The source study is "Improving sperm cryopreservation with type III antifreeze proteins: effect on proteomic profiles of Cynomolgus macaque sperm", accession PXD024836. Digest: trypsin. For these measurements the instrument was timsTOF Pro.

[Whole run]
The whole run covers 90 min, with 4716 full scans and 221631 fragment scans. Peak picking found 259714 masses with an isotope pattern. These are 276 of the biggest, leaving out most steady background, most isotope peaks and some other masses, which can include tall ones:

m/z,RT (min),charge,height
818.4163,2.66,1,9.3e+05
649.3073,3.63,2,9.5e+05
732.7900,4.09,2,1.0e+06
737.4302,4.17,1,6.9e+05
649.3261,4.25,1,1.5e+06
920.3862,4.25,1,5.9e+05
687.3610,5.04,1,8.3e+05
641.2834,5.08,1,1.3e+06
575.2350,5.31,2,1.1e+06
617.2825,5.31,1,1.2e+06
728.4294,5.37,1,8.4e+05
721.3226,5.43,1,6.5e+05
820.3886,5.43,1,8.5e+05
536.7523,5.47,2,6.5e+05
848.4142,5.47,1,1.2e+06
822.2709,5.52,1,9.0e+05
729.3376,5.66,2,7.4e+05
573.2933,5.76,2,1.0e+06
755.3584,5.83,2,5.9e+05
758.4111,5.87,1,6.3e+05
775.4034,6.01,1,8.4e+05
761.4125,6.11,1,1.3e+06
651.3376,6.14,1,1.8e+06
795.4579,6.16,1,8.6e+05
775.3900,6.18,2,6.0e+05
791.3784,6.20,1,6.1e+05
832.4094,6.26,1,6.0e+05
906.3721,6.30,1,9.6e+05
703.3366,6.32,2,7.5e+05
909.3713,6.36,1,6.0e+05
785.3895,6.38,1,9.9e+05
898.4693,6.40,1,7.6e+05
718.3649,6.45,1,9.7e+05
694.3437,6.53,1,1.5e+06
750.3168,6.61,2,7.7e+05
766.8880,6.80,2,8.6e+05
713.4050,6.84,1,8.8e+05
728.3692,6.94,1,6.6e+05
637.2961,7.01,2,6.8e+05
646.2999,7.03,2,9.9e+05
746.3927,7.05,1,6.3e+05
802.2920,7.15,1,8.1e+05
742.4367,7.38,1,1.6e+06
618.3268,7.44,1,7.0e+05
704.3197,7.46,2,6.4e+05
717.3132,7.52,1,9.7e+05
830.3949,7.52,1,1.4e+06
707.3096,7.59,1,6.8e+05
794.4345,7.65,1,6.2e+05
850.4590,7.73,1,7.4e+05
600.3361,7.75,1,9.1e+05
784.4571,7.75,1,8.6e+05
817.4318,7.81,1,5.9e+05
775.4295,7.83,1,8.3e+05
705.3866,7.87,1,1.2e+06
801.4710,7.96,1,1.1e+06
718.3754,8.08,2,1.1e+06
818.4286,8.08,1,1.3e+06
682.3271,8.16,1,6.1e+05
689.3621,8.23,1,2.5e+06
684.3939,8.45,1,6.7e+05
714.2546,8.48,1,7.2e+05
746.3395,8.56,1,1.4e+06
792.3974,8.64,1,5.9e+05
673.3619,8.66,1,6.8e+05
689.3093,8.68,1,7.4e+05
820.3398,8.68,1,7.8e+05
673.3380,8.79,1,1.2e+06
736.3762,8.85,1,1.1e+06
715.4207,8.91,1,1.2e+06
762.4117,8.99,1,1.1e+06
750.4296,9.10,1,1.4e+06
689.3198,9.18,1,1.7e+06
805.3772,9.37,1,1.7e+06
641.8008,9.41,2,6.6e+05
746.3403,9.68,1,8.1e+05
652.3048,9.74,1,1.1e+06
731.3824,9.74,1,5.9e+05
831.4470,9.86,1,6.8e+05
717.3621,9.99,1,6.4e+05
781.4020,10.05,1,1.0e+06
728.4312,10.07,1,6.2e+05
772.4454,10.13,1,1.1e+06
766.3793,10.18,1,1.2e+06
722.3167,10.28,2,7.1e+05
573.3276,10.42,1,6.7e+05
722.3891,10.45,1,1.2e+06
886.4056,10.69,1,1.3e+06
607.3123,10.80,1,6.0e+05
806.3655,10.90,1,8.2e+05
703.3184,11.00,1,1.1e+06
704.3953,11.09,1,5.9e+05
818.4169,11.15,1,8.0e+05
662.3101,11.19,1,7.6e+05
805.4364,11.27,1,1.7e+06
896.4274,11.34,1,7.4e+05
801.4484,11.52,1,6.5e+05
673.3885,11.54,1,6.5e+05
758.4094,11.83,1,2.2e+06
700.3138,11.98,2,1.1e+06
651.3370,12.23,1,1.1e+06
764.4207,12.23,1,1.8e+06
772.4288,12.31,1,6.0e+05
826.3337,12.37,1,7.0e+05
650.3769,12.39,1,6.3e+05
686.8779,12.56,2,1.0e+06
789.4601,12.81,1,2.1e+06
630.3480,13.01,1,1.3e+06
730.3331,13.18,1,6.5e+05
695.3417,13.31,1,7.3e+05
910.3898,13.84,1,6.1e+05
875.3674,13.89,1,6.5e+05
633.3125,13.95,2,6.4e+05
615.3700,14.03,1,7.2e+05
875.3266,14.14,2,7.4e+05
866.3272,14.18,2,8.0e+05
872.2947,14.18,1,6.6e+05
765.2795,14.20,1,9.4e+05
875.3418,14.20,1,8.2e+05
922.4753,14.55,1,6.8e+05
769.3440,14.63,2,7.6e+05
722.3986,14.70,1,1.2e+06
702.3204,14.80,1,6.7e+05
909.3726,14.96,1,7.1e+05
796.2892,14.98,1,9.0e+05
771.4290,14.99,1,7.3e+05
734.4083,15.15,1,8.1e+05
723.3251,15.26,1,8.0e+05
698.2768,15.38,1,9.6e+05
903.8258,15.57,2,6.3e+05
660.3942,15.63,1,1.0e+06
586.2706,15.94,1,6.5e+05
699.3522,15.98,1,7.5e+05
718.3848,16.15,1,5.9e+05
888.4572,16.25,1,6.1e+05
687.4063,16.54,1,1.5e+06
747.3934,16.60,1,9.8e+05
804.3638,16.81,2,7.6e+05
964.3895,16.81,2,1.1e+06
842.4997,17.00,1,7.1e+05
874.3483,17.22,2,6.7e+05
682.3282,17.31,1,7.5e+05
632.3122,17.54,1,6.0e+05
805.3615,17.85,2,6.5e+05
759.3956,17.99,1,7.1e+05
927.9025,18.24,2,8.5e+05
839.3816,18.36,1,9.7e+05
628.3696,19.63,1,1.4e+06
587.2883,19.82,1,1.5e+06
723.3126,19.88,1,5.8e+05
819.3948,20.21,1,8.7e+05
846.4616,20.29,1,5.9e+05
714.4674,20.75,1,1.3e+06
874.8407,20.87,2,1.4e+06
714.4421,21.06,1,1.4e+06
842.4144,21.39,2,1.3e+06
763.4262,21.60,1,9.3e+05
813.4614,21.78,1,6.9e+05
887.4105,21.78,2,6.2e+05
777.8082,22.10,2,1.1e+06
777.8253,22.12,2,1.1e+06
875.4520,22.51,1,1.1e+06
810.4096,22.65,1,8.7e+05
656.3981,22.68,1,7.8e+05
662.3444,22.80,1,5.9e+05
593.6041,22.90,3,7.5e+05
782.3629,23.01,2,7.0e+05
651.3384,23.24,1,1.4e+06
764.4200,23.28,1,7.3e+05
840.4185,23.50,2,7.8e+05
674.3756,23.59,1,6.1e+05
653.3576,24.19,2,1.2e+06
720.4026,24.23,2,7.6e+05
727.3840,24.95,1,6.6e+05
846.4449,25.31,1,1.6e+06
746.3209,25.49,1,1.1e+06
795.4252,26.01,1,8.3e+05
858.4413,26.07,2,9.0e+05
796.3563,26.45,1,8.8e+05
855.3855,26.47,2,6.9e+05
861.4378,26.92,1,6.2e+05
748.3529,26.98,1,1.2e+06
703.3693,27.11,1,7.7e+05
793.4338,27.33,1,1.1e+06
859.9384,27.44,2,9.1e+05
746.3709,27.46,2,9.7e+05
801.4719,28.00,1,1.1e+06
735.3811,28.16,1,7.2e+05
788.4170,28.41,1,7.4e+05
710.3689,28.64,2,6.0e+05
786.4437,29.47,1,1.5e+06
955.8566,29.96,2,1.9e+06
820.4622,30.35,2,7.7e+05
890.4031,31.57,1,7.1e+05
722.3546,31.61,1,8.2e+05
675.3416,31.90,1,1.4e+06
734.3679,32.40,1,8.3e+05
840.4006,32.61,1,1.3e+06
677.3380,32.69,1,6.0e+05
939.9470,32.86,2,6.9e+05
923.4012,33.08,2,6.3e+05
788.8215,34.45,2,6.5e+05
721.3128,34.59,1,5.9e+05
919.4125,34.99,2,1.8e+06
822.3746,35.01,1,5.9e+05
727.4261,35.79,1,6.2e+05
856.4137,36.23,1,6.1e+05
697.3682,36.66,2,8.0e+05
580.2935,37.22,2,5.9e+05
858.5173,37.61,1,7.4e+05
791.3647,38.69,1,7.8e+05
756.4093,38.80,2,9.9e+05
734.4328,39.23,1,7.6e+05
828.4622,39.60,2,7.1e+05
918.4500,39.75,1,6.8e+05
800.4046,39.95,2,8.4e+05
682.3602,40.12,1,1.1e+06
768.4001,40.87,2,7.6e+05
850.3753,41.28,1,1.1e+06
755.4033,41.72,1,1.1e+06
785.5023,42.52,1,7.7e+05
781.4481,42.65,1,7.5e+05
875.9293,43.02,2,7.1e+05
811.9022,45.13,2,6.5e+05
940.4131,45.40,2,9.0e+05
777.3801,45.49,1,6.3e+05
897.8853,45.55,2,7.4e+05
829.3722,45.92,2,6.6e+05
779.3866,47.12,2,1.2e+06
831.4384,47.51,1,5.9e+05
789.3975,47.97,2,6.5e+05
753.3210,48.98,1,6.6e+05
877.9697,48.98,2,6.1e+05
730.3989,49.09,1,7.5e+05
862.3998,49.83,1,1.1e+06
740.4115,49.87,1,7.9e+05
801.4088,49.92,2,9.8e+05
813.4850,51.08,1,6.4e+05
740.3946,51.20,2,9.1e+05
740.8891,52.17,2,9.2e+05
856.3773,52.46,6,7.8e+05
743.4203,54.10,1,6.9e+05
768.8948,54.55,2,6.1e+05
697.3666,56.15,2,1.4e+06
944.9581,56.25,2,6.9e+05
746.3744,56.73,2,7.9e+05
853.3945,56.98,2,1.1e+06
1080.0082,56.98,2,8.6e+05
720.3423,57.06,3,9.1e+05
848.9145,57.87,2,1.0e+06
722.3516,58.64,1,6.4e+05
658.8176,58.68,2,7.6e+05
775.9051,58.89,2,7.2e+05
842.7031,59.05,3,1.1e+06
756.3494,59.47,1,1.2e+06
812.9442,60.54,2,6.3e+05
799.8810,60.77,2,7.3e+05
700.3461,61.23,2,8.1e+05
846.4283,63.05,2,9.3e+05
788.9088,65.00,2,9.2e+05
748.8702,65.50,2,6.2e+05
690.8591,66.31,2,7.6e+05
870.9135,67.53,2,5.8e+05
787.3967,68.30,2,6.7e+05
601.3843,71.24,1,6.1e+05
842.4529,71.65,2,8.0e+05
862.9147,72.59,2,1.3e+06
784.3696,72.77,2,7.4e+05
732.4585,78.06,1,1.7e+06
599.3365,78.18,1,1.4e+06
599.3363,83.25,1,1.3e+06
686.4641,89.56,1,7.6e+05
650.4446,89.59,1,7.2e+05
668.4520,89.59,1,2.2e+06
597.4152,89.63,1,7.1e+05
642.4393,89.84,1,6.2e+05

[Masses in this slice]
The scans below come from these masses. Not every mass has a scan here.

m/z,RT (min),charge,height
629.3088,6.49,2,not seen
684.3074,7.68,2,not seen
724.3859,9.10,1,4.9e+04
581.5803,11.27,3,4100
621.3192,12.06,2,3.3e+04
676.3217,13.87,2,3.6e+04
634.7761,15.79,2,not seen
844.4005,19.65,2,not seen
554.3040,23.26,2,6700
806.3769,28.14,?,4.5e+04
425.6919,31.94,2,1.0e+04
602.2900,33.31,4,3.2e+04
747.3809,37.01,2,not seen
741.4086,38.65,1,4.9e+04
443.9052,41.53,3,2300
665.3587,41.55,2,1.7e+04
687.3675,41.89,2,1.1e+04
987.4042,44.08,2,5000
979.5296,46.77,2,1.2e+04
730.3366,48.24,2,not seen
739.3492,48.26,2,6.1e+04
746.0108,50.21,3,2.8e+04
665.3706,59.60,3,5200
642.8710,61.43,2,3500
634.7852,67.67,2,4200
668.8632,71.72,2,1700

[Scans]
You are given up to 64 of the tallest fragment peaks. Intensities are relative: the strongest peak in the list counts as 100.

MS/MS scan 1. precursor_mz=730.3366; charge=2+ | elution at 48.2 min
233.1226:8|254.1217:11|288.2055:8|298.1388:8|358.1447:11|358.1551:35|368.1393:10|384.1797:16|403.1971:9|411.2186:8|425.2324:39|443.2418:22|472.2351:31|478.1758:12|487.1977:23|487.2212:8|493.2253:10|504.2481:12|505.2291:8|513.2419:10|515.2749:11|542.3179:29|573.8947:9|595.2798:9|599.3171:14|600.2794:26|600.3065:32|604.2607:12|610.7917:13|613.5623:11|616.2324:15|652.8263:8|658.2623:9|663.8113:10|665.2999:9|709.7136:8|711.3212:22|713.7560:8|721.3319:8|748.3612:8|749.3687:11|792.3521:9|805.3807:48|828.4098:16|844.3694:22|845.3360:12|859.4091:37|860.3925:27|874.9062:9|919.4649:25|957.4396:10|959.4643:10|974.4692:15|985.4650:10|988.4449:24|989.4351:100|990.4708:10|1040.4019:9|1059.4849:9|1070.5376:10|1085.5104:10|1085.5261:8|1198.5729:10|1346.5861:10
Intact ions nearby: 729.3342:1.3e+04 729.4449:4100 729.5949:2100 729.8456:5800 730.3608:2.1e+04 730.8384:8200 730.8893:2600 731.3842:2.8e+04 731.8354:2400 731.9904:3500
Matched peaks: none made
Call: unidentified

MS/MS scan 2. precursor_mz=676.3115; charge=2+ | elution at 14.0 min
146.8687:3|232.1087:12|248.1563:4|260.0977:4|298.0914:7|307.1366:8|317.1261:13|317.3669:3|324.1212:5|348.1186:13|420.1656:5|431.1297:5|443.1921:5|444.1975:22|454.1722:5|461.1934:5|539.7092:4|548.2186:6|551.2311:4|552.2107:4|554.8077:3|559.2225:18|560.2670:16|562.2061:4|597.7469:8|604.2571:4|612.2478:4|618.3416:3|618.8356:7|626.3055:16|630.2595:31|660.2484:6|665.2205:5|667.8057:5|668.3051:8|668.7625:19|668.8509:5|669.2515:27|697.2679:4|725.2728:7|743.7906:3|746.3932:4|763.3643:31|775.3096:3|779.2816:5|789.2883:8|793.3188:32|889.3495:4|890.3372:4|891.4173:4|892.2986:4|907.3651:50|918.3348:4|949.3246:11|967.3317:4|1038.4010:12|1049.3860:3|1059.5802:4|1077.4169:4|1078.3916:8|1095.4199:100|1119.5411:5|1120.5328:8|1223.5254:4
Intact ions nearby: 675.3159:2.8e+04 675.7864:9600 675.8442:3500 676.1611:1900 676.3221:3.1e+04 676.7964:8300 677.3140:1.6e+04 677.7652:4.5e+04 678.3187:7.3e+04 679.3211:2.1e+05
Matched peaks:
m/z 248.1563: y2
m/z 348.1186: b3
m/z 443.1921: b4-H2O
m/z 461.1934: b4
m/z 560.2670: y10++
m/z 626.3055: y6
m/z 667.8057: parent-NH3++
m/z 668.3051: parent-NH3++ iso1
m/z 763.3643: y7
m/z 891.4173: y8
m/z 1119.5411: y10
Call: TMDLQHGSSFTK (confidence 99%)

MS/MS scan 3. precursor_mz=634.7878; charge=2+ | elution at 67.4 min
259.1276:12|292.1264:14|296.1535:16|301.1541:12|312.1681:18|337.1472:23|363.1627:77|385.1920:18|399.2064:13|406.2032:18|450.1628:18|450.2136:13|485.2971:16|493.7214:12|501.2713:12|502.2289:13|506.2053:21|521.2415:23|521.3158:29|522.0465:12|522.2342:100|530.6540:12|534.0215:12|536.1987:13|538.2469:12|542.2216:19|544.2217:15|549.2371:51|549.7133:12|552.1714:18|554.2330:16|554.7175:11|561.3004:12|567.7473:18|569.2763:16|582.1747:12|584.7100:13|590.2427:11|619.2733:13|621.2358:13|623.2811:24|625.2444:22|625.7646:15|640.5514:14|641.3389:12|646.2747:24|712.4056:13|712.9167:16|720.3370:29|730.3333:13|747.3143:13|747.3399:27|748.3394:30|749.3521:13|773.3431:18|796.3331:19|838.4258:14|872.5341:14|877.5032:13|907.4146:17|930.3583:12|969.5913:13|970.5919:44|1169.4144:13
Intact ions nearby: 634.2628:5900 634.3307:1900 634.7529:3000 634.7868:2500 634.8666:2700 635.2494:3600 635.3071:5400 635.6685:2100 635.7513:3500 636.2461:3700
Matched peaks:
m/z 292.1264: b2
m/z 363.1627: b3
m/z 522.2342: y4
m/z 549.2371: b4
m/z 623.2811: y5
m/z 720.3370: y6
m/z 747.3399: b6
Call: YQAWPTPQMF (confidence 98%)

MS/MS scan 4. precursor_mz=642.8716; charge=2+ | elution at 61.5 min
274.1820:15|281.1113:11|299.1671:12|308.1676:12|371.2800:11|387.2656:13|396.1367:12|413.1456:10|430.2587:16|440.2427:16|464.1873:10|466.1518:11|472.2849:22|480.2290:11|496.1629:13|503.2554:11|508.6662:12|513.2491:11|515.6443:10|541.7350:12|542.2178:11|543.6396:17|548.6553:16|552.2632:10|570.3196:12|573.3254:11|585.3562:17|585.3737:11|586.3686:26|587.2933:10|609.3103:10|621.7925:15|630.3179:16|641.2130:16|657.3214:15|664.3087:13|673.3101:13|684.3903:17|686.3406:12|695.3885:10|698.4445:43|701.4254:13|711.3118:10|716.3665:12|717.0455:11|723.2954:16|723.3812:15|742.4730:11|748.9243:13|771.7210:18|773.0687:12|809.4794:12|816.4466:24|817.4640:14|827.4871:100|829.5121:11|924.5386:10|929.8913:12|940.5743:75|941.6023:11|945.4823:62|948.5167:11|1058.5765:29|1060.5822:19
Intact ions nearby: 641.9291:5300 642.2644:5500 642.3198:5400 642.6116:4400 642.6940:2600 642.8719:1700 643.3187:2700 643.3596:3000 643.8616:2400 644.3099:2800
Matched peaks:
m/z 274.1820: y2
m/z 440.2427: b5-H2O
m/z 472.2849: y4
m/z 585.3737: y5
m/z 587.2933: b6
m/z 698.4445: y6
m/z 809.4794: y7-H2O
m/z 827.4871: y7
m/z 940.5743: y8
Call: SSGILEILTPVR (confidence 99%)

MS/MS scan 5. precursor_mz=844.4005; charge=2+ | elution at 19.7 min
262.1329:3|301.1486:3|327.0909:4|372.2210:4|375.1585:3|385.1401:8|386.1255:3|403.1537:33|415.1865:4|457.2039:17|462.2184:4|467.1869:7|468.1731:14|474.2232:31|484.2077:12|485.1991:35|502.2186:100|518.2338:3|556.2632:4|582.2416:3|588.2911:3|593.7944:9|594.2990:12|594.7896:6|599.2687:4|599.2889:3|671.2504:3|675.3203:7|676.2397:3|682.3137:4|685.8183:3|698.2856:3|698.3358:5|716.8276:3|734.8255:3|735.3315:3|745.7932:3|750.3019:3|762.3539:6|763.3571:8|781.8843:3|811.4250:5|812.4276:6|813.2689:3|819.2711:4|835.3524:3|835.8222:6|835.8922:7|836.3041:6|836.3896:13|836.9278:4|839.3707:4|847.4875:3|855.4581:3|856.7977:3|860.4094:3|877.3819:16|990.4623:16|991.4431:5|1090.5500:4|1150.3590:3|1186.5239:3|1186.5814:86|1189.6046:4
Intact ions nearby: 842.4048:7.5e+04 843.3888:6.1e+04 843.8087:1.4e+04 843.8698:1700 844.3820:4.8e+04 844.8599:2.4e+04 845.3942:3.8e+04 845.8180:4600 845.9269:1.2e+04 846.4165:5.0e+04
Matched peaks:
m/z 301.1486: int. SNV
m/z 372.2210: y3
m/z 375.1585: a4
m/z 385.1401: b4-H2O
m/z 386.1255: b4-NH3
m/z 403.1537: b4
m/z 415.1865: int. NSNV
m/z 474.2232: a5
m/z 484.2077: b5-H2O
m/z 485.1991: b5-NH3
m/z 502.2186: b5
m/z 582.2416: b6-NH3
m/z 588.2911: y5
m/z 593.7944: y11++
m/z 594.2990: y11++ iso1
m/z 599.2687: b6
m/z 675.3203: y6
m/z 698.3358: b7
m/z 762.3539: y7
m/z 811.4250: b8
m/z 835.8922: parent-NH3++
m/z 836.3896: parent-NH3++ iso1
m/z 877.3819: y8
m/z 990.4623: y9
m/z 1186.5814: y11
Call: SNSNVPVLDSSESPQK (confidence 99%)

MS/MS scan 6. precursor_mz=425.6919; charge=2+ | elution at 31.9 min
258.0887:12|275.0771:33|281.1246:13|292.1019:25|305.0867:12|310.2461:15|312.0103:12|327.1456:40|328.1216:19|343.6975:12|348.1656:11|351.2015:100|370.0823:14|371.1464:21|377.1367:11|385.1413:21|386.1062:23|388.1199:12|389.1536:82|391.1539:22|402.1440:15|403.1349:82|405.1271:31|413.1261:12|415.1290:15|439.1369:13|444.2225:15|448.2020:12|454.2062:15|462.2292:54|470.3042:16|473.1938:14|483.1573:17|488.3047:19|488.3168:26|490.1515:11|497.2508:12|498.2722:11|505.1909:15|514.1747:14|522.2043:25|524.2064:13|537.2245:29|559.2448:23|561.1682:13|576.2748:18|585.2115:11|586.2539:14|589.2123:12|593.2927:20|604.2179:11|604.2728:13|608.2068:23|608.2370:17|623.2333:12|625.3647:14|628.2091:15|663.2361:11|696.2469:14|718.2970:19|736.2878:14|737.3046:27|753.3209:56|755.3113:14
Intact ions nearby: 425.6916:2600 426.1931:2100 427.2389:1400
Matched peaks:
m/z 258.0887: b2
m/z 351.2015: y3
m/z 462.2292: y4-NH3
m/z 483.1573: b4-NH3
m/z 576.2748: y5-NH3
m/z 593.2927: y5
m/z 753.3209: y6
Call: PC[+57.0215]NQFGK (confidence 75%)

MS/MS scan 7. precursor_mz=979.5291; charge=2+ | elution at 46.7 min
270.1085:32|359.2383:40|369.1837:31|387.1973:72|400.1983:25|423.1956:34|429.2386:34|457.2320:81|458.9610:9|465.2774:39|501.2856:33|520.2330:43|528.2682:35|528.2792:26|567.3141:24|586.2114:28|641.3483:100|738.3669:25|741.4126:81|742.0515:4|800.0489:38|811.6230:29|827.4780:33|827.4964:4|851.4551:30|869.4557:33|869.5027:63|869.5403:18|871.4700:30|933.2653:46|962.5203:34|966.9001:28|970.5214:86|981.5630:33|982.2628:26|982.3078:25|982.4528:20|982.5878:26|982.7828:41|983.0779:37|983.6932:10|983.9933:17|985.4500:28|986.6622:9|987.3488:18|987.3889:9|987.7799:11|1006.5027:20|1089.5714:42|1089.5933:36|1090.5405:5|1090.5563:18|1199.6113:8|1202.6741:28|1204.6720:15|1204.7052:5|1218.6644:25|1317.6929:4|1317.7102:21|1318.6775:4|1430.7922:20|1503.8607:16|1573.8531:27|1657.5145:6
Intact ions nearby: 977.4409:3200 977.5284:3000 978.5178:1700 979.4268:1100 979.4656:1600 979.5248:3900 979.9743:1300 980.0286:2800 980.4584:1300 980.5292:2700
Matched peaks:
m/z 270.1085: b3-NH3
m/z 359.2383: y3
m/z 369.1837: b4-NH3
m/z 429.2386: a5
m/z 457.2320: b5
m/z 528.2792: b6
m/z 641.3483: b7
m/z 738.3669: b8-H2O
m/z 741.4126: y7
m/z 827.4780: y16-H2O++
m/z 851.4551: b9-H2O
m/z 869.4557: b9
m/z 869.5027: y8
m/z 970.5214: parent-H2O++
m/z 1089.5714: b11
m/z 1089.5933: y10
m/z 1199.6113: b12-H2O
m/z 1202.6741: y11
m/z 1317.7102: y12
m/z 1430.7922: y13
Call: ASQVAALDLGYKPGVEAIR (confidence 90%)

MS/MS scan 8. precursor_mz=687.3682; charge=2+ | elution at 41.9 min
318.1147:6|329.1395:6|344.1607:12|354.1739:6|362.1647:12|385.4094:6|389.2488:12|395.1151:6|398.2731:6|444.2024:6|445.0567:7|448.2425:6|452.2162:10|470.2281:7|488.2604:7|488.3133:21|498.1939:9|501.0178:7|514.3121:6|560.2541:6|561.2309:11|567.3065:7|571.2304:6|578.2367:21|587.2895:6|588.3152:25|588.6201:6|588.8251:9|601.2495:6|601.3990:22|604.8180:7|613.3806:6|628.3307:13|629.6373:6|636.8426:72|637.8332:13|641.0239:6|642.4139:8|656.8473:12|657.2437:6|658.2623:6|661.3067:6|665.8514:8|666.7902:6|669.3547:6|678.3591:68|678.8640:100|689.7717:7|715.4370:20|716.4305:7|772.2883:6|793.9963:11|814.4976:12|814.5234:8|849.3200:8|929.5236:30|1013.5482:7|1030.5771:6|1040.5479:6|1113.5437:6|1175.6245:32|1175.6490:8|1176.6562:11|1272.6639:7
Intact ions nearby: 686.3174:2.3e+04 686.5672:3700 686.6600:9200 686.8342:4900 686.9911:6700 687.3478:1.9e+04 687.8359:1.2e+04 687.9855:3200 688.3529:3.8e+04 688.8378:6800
Matched peaks:
m/z 329.1395: int. DVN
m/z 344.1607: b3-H2O
m/z 362.1647: b3
m/z 389.2488: y3
m/z 488.3133: y4
m/z 588.3152: y10++
m/z 601.3990: y5
m/z 628.3307: y11-NH3++
m/z 636.8426: y11++
m/z 678.3591: parent-H2O++
m/z 678.8640: parent-NH3++
m/z 715.4370: y6
m/z 814.5234: y7
m/z 929.5236: y8
m/z 1175.6490: y10
m/z 1176.6562: y10 iso1
m/z 1272.6639: y11
Call: TPYT[-18.0106]DVNIVTIR (confidence 65%)

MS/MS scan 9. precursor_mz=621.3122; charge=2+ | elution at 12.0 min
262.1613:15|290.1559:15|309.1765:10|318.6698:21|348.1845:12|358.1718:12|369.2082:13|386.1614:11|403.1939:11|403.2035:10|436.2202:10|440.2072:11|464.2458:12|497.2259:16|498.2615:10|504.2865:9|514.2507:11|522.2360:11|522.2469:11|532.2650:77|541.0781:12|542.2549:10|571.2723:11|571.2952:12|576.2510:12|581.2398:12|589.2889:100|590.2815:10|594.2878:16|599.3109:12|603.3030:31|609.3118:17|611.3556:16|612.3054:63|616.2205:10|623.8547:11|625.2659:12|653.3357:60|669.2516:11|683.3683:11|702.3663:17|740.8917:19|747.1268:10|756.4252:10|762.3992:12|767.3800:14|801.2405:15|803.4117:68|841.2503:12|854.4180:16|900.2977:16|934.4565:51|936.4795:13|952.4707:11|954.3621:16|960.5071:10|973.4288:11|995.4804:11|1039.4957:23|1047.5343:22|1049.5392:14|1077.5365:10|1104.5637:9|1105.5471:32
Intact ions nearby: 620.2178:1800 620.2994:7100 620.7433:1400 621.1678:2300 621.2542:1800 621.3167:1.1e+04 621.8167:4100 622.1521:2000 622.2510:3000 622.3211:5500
Matched peaks:
m/z 290.1559: b3-H2O
m/z 348.1845: y4
m/z 369.2082: int. TLGP
m/z 386.1614: int. PSGSG
m/z 403.1939: int. GLMT
m/z 514.2507: y6-H2O
m/z 522.2469: b5-H2O
m/z 532.2650: y6
m/z 571.2723: y7-H2O
m/z 589.2889: y7
m/z 612.3054: parent-H2O++
m/z 653.3357: b6
m/z 702.3663: y8
m/z 803.4117: y9
m/z 934.4565: y10
m/z 1047.5343: y11
m/z 1104.5637: y12
Call: HGLMTLGPSGSGK (confidence 99%)

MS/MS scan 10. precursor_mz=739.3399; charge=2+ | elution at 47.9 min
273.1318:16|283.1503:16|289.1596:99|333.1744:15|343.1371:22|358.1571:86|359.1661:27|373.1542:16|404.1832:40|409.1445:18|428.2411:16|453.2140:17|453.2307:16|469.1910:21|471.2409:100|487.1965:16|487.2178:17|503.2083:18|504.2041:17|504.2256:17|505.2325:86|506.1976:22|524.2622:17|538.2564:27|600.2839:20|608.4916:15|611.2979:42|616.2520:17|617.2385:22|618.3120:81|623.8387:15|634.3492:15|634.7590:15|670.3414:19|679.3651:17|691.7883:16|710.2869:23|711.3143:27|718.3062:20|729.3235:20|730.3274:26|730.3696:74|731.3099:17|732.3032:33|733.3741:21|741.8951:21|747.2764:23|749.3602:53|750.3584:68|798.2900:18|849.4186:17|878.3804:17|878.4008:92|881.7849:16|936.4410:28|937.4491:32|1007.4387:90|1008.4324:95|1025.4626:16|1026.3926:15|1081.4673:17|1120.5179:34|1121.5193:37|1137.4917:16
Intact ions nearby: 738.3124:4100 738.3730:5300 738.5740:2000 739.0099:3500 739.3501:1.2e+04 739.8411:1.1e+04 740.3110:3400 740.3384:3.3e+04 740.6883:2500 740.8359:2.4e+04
Matched peaks:
m/z 289.1596: y2
m/z 358.1571: b3
m/z 404.1832: y3
m/z 453.2307: b4-H2O
m/z 471.2409: b4
m/z 487.1965: int. DELE
m/z 487.2178: y4-H2O
m/z 504.2256: y8++
m/z 505.2325: y4
m/z 600.2839: b5
m/z 618.3120: y5
m/z 711.3143: b6-H2O
m/z 729.3235: b6
m/z 730.3274: parent-H2O++
m/z 749.3602: y6
m/z 878.4008: y7
m/z 1007.4387: y8
m/z 1120.5179: y9
m/z 1121.5193: y9 iso1
Call: LDELEEMLTN[+0.9840]NR (confidence 95%)

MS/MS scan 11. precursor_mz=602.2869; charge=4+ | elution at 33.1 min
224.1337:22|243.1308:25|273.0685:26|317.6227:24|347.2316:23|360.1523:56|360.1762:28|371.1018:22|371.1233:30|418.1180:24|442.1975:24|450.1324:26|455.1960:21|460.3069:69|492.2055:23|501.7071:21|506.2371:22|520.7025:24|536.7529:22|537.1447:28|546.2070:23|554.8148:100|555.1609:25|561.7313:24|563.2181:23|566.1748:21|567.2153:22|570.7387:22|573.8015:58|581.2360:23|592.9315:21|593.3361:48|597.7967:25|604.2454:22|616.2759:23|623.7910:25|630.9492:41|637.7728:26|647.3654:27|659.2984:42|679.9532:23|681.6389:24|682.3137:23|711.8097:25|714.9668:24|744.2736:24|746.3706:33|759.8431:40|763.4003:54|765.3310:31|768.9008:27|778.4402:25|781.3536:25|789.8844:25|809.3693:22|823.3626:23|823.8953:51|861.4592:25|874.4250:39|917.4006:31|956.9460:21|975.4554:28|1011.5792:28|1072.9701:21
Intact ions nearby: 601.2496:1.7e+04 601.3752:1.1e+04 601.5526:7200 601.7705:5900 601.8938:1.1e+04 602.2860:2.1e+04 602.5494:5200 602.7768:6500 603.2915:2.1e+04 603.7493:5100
Matched peaks:
m/z 360.1523: b3
m/z 647.3654: y6
m/z 659.2984: b6
m/z 759.8431: y13++
m/z 823.8953: y14++
m/z 861.4592: y8
m/z 874.4250: y15++
Call: PFDVEATKEEDFHVDQATTVK (confidence 90%)

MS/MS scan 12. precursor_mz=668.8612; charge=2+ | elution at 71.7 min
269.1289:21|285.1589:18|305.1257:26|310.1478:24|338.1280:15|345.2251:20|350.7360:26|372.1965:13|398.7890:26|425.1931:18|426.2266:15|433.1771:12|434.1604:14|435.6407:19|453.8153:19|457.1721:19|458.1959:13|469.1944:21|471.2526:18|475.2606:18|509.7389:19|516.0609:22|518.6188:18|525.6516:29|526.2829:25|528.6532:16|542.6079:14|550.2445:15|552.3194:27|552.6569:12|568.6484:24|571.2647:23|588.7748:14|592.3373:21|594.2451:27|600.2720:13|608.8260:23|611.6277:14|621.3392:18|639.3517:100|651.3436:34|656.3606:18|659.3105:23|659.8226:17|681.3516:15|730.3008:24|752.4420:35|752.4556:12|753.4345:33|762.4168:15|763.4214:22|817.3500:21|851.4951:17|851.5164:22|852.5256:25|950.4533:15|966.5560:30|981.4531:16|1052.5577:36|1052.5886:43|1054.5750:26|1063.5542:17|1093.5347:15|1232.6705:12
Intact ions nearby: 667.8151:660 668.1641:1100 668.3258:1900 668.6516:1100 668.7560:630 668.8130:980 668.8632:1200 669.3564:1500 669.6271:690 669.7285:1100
Matched peaks:
m/z 285.1589: b3
m/z 345.2251: y3
m/z 475.2606: y4-NH3
m/z 639.3517: y5
m/z 681.3516: b7-NH3
m/z 752.4420: y6
m/z 851.5164: y7
m/z 1052.5886: y9
Call: NGLSNVLFFGLR (confidence 90%)

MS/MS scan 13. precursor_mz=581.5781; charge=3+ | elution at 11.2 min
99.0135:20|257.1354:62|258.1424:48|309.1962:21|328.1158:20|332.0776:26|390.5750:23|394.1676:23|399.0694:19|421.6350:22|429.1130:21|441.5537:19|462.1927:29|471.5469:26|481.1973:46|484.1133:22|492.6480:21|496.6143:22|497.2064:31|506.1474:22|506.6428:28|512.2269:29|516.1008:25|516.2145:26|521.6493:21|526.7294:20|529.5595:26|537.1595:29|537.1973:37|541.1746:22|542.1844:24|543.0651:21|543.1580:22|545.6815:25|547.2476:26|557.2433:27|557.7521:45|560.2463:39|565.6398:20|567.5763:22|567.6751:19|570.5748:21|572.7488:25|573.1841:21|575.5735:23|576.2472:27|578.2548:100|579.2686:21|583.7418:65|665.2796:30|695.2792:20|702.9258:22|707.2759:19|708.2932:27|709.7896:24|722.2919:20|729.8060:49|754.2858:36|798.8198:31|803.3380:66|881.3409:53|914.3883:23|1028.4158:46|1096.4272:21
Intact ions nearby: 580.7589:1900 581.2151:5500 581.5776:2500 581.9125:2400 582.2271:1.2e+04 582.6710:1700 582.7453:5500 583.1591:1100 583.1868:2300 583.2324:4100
Matched peaks:
m/z 257.1354: a2
m/z 394.1676: y3
m/z 481.1973: y4
m/z 497.2064: b4-H2O
m/z 557.2433: y9++
m/z 560.2463: y5-H2O
m/z 575.5735: parent-H2O+++
m/z 578.2548: y5
m/z 665.2796: y11++
m/z 729.8060: y12++
m/z 798.8198: b13++
m/z 803.3380: y13++
Call: HFETDTYRDPSC[+57.0215]SK (confidence 99%)

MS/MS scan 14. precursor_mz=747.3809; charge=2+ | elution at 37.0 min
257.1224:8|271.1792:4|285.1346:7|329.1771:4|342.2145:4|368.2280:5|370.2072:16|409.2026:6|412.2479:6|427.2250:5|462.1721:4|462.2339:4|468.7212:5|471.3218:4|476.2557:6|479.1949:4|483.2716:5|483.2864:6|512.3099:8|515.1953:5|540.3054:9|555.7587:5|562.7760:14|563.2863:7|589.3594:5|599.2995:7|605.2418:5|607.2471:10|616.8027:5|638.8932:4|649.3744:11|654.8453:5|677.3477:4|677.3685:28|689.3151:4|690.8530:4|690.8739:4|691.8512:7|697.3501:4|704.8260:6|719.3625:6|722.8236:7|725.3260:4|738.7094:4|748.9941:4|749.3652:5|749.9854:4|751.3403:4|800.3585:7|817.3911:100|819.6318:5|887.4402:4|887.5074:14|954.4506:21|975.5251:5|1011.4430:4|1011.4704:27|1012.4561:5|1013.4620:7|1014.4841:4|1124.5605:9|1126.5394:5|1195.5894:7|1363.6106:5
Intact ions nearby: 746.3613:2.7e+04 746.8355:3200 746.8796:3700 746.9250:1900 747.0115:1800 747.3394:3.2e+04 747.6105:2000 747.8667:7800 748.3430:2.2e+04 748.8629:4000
Matched peaks:
m/z 329.1771: int. LGAS
m/z 370.2072: b5
m/z 409.2026: y8++
m/z 462.1721: y4-NH3
m/z 468.7212: y9-H2O++
m/z 479.1949: y4
m/z 483.2864: b6
m/z 540.3054: b7
m/z 562.7760: y11++
m/z 607.2471: y6
m/z 649.3744: a8
m/z 654.8453: y13++
m/z 677.3685: b8
m/z 800.3585: y8-NH3
m/z 817.3911: y8
m/z 887.5074: b10
m/z 954.4506: y9
m/z 1011.4704: y10
m/z 1124.5605: y11
m/z 1195.5894: y12
Call: GGAIALGHPLGASGC[+57.0215]R (confidence 99%)

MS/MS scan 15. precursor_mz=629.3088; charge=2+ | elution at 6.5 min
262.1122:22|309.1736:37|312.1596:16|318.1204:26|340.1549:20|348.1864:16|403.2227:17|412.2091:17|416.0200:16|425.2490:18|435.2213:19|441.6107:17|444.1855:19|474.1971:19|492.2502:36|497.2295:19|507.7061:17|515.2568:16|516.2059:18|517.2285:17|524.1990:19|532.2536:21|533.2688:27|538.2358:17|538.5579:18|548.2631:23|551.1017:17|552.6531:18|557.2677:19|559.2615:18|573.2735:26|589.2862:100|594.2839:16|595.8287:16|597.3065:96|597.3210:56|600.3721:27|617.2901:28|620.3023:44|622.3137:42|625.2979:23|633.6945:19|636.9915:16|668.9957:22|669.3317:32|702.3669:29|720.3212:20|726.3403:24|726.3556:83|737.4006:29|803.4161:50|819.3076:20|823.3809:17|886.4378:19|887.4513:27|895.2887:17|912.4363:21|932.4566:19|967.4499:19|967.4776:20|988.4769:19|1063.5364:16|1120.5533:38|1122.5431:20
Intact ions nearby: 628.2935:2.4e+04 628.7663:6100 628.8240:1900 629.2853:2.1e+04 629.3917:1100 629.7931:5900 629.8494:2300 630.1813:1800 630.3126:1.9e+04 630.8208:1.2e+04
Relative to scan 9, this peptide measures about 15.99 Da heavier. Recurring here: scan 9's y4, y7, y8 and y9. Shifted by that mass: that scan's b6 to 669.3317, y11 to 1063.5364, y12 to 1120.5533.
Matched peaks:
m/z 348.1864: y4
m/z 412.2091: b8++
m/z 435.2213: y5
m/z 492.2502: b5-CH4SO
m/z 538.2358: b5-H2O
m/z 589.2862: y7
m/z 620.3023: parent-H2O++
m/z 669.3317: b6
m/z 702.3669: y8
m/z 726.3556: b7
m/z 803.4161: y9
m/z 932.4566: y10-H2O
m/z 967.4776: b10
m/z 1063.5364: y11
m/z 1120.5533: y12
Call: HGLM[+15.9949]TLGPSGSGK (confidence 99%)

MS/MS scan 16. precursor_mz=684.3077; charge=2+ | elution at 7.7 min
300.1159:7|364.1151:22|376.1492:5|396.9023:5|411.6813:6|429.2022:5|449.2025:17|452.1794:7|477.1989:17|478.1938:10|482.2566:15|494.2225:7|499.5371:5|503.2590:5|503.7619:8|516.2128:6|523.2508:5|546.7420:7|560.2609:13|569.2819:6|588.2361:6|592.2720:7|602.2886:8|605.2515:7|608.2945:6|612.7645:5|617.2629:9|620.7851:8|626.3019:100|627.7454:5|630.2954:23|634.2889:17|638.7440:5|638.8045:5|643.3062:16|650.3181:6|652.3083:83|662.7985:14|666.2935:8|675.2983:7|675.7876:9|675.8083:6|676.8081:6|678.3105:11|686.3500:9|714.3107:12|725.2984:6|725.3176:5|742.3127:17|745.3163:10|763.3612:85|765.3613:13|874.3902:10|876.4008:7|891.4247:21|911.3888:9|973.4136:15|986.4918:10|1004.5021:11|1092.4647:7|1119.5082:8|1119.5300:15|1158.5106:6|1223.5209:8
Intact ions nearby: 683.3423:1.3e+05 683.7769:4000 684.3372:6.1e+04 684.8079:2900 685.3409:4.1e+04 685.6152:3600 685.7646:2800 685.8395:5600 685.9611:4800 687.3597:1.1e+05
Against scan 2, the neutral mass is about 15.99 Da heavier. Shared peaks include that scan's y6, y7, y8, y10 and y10++. Moved by the same mass: scan 2's b3 to 364.1151.
Matched peaks:
m/z 300.1159: b3-CH4SO
m/z 364.1151: b3
m/z 376.1492: int. M[+15.9949]DL
m/z 449.2025: a4
m/z 477.1989: b4
m/z 478.1938: b9-H2O++
m/z 482.2566: y4
m/z 560.2609: y10++
m/z 569.2819: y5
m/z 588.2361: b5-NH3
m/z 605.2515: b5
m/z 608.2945: y6-H2O
m/z 626.3019: y6
m/z 652.3083: parent-CH4SO++
m/z 675.2983: parent-H2O++
m/z 675.8083: parent-NH3++
m/z 678.3105: b6-CH4SO
m/z 725.2984: b6-NH3
m/z 742.3127: b6
m/z 763.3612: y7
m/z 874.3902: y8-NH3
m/z 891.4247: y8
m/z 973.4136: b9
m/z 986.4918: y9-H2O
m/z 1004.5021: y9
m/z 1119.5300: y10
Call: TM[+15.9949]DLQHGSSFTK (confidence 99%)

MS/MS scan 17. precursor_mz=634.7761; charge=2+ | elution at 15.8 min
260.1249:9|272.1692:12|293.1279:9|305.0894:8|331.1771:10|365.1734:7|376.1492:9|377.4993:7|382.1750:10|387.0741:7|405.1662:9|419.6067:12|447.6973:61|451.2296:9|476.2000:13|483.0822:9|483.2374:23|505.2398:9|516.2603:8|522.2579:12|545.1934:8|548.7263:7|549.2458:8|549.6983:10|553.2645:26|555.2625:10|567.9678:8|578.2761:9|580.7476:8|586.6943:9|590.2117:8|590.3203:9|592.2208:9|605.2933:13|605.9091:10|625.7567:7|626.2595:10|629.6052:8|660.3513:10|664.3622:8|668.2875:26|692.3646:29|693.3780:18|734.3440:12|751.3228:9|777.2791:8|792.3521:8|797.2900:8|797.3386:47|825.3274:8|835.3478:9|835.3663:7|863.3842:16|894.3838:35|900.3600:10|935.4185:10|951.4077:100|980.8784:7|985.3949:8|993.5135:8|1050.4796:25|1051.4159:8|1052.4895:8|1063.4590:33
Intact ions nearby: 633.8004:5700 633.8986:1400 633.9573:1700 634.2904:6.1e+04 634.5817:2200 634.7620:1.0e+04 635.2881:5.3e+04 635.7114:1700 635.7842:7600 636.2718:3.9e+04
Matched peaks:
m/z 447.6973: y8++
m/z 476.2000: y9++
m/z 553.2645: y5
m/z 626.2595: parent-NH3++
m/z 668.2875: y6
m/z 797.3386: y7
m/z 894.3838: y8
m/z 951.4077: y9
m/z 1050.4796: y10
Call: SMVGPEDAGSYR (confidence 99%)

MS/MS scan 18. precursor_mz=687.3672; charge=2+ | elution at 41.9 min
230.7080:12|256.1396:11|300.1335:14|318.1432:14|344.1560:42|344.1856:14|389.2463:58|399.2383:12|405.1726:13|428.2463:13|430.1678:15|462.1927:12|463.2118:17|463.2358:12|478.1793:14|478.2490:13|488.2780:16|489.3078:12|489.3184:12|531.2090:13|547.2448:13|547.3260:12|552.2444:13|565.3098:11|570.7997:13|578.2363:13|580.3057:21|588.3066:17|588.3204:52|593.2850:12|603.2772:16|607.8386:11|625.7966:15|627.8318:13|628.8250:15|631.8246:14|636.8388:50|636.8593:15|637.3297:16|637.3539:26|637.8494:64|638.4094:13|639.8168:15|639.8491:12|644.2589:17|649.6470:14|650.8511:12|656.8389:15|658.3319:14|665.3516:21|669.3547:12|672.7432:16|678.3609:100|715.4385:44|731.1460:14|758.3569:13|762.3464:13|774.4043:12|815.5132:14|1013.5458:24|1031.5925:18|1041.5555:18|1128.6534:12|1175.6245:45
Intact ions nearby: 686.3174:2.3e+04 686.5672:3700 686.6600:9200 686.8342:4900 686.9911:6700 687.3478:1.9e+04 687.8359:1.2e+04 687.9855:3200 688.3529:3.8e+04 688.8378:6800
Matched peaks:
m/z 344.1560: b3-H2O
m/z 389.2463: y3
m/z 399.2383: y7-NH3++
m/z 428.2463: int. NIVT
m/z 463.2118: b4
m/z 588.3204: y10++
m/z 627.8318: y11-H2O++
m/z 636.8593: y11++
m/z 678.3609: parent-H2O++
m/z 715.4385: y6
m/z 1175.6245: y10
Call: TPYTD[-18.0106]VNIVTIR (confidence 25%); alternatively TPYT[-18.0106]DVNIVTIR (confidence 10%)
Too few site-determining ions to place the modification firmly.

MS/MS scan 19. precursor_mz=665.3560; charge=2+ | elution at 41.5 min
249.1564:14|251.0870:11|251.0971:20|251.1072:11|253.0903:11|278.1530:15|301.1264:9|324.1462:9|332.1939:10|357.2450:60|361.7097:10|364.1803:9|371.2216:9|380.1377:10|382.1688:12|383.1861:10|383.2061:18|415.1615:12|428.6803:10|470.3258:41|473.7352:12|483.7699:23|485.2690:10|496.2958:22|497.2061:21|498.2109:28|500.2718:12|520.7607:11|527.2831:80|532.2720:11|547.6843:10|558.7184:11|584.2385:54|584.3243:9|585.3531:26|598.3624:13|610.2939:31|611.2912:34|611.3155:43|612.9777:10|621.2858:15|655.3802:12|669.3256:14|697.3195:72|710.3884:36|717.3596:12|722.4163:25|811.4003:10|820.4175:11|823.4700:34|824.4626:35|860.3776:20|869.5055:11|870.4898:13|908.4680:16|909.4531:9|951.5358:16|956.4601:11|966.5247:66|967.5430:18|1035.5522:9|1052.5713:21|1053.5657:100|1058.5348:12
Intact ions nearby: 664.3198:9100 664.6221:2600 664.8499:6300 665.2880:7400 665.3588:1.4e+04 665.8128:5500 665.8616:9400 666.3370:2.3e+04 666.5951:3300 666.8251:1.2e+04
Matched peaks:
m/z 249.1564: a2
m/z 357.2450: y3
m/z 361.7097: y6++
m/z 364.1803: b3
m/z 470.3258: y4
m/z 483.7699: y8++
m/z 497.2061: int. PFHD
m/z 527.2831: y9++
m/z 585.3531: y5
m/z 610.2939: int. PFHDI
m/z 722.4163: y6
m/z 860.3776: b7
m/z 966.5247: y8
m/z 1035.5522: y9-H2O
m/z 1053.5657: y9
Call: YISPFHDIPLK (confidence 99%)

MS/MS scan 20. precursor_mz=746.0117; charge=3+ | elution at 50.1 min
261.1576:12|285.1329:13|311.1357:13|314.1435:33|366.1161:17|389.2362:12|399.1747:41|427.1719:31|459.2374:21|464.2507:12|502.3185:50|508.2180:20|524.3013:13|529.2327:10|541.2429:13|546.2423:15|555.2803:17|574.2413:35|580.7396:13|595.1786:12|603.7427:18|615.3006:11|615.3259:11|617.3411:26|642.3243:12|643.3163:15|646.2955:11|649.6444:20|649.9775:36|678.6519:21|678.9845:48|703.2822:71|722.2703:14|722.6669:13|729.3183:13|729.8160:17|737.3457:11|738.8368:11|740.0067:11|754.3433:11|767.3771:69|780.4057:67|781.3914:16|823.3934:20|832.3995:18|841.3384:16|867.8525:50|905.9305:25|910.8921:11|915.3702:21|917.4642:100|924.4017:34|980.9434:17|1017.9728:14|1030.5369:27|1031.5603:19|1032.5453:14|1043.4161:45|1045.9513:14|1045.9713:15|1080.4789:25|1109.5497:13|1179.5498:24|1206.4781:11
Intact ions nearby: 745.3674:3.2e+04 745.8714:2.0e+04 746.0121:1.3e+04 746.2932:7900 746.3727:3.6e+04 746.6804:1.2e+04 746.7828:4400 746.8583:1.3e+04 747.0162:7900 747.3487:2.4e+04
Matched peaks:
m/z 285.1329: int. HF
m/z 389.2362: y3
m/z 399.1747: a4
m/z 427.1719: b4
m/z 459.2374: y7++
m/z 502.3185: y4
m/z 529.2327: int. IHYD
m/z 546.2423: a5
m/z 574.2413: b5
m/z 603.7427: b10++
m/z 617.3411: y5
m/z 649.6444: y15+++
m/z 649.9775: y15+++ iso1
m/z 678.6519: y16+++
m/z 678.9845: y16+++ iso1
m/z 703.2822: b6
m/z 740.0067: parent-H2O+++
m/z 754.3433: int. PNEYIH
m/z 767.3771: y12++
m/z 780.4057: y6
m/z 823.3934: y13-NH3++
m/z 867.8525: b14++
m/z 917.4642: y7
m/z 924.4017: b15++
m/z 980.9434: b16++
m/z 1030.5369: y8
m/z 1043.4161: b9
m/z 1206.4781: b10
Call: AMSHFEPNEYIHYDLLEK (confidence 99%)

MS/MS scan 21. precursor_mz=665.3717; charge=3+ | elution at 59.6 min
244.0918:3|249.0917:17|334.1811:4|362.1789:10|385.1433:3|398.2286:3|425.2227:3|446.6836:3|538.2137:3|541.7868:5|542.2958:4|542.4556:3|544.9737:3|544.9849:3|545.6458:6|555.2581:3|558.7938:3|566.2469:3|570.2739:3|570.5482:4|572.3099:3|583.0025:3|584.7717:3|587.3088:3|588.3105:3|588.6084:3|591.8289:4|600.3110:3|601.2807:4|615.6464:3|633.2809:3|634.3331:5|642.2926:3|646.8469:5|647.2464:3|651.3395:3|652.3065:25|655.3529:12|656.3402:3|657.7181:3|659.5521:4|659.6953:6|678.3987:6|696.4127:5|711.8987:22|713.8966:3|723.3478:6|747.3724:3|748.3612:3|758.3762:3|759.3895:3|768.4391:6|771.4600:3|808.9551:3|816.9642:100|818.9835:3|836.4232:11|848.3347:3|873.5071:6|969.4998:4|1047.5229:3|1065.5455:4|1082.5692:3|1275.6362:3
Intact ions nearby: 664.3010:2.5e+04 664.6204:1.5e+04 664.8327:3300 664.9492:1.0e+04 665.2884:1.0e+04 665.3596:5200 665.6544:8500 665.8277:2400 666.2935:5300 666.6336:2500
Matched peaks:
m/z 249.0917: b2
m/z 334.1811: a3
m/z 362.1789: b3
m/z 398.2286: b7-H2O++
m/z 541.7868: y9++
m/z 572.3099: b5
m/z 646.8469: y11-NH3++
m/z 655.3529: y11++
m/z 659.6953: parent-NH3+++
m/z 678.3987: y6-NH3
m/z 711.8987: y12++
m/z 768.4391: y13++
m/z 816.9642: y14++
m/z 873.5071: y15++
m/z 969.4998: y8
m/z 1065.5455: y9-NH3
m/z 1082.5692: y9
Call: [-17.0265]-QHIPLIQVIC[+57.0215]NPGLRPR (confidence 90%)

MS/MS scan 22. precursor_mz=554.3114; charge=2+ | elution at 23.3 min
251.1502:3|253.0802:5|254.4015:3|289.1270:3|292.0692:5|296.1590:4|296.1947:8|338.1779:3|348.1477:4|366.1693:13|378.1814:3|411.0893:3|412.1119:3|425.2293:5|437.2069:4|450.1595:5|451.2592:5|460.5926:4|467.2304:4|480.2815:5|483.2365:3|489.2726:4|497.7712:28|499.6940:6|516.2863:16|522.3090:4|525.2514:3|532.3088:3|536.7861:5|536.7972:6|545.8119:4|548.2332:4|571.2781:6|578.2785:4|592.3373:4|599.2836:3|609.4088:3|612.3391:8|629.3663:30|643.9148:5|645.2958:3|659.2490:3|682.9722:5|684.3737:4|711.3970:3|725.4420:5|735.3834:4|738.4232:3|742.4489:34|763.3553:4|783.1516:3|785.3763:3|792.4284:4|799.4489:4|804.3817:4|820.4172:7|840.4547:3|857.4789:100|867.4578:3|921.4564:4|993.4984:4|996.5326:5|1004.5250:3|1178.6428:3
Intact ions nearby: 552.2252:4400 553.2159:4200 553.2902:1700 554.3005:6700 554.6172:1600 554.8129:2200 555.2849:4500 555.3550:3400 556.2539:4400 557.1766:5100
Matched peaks:
m/z 251.1502: b2
m/z 338.1779: a3
m/z 366.1693: b3
m/z 497.7712: y8++
m/z 516.2863: y4
m/z 545.8119: parent-NH3++
m/z 592.3373: b5
m/z 612.3391: y5-NH3
m/z 629.3663: y5
m/z 742.4489: y6
m/z 792.4284: a7
m/z 820.4172: b7
m/z 840.4547: y7-NH3
m/z 857.4789: y7
Call: LHDILNNLR (confidence 99%)

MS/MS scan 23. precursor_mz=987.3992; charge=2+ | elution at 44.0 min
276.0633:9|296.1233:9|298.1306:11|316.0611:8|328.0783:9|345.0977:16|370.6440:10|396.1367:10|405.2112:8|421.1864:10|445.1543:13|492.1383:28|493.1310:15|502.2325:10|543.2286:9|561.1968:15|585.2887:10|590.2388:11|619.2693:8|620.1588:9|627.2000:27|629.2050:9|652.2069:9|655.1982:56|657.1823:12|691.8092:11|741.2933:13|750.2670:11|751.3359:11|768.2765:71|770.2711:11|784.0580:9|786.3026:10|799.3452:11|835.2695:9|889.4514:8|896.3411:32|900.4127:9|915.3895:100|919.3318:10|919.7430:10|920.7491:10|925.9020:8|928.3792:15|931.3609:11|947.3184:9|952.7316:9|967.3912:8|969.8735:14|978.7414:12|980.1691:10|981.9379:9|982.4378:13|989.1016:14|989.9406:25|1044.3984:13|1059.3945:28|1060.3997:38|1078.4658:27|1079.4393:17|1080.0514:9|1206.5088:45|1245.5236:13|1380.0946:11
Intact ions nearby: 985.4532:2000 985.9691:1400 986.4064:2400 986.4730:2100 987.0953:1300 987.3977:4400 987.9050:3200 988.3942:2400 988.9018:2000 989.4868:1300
Matched peaks:
m/z 276.0633: b2
m/z 405.2112: int. YIQ
m/z 492.1383: b4
m/z 627.2000: a5
m/z 655.1982: b5
m/z 750.2670: b6-H2O
m/z 768.2765: b6
m/z 799.3452: y12++
m/z 896.3411: b7
m/z 915.3895: y7
m/z 1059.3945: b8
m/z 1078.4658: y8
m/z 1206.5088: y9
Call: C[+57.0215]DTDYIQYPNYC[+57.0215]SFK (confidence 99%)

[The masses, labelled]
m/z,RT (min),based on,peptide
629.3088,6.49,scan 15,HGLM[+15.9949]TLGPSGSGK
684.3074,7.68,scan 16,TM[+15.9949]DLQHGSSFTK
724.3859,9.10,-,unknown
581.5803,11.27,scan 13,HFETDTYRDPSC[+57.0215]SK
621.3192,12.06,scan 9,HGLMTLGPSGSGK
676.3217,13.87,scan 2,TMDLQHGSSFTK
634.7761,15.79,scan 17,SMVGPEDAGSYR
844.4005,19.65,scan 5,SNSNVPVLDSSESPQK
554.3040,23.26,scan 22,LHDILNNLR
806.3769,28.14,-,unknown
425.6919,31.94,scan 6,PC[+57.0215]NQFGK (uncertain)
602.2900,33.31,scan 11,PFDVEATKEEDFHVDQATTVK
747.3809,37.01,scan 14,GGAIALGHPLGASGC[+57.0215]R
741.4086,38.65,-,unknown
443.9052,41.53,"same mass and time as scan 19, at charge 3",YISPFHDIPLK
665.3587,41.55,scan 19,YISPFHDIPLK
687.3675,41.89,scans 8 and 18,TPYT[-18.0106]DVNIVTIR (uncertain)
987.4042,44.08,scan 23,C[+57.0215]DTDYIQYPNYC[+57.0215]SFK
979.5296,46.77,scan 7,ASQVAALDLGYKPGVEAIR
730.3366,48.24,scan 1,unknown
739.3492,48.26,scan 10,LDELEEMLTN[+0.9840]NR
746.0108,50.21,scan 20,AMSHFEPNEYIHYDLLEK
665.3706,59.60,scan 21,[-17.0265]-QHIPLIQVIC[+57.0215]NPGLRPR
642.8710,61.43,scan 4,SSGILEILTPVR
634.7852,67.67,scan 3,YQAWPTPQMF
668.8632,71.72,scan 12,NGLSNVLFFGLR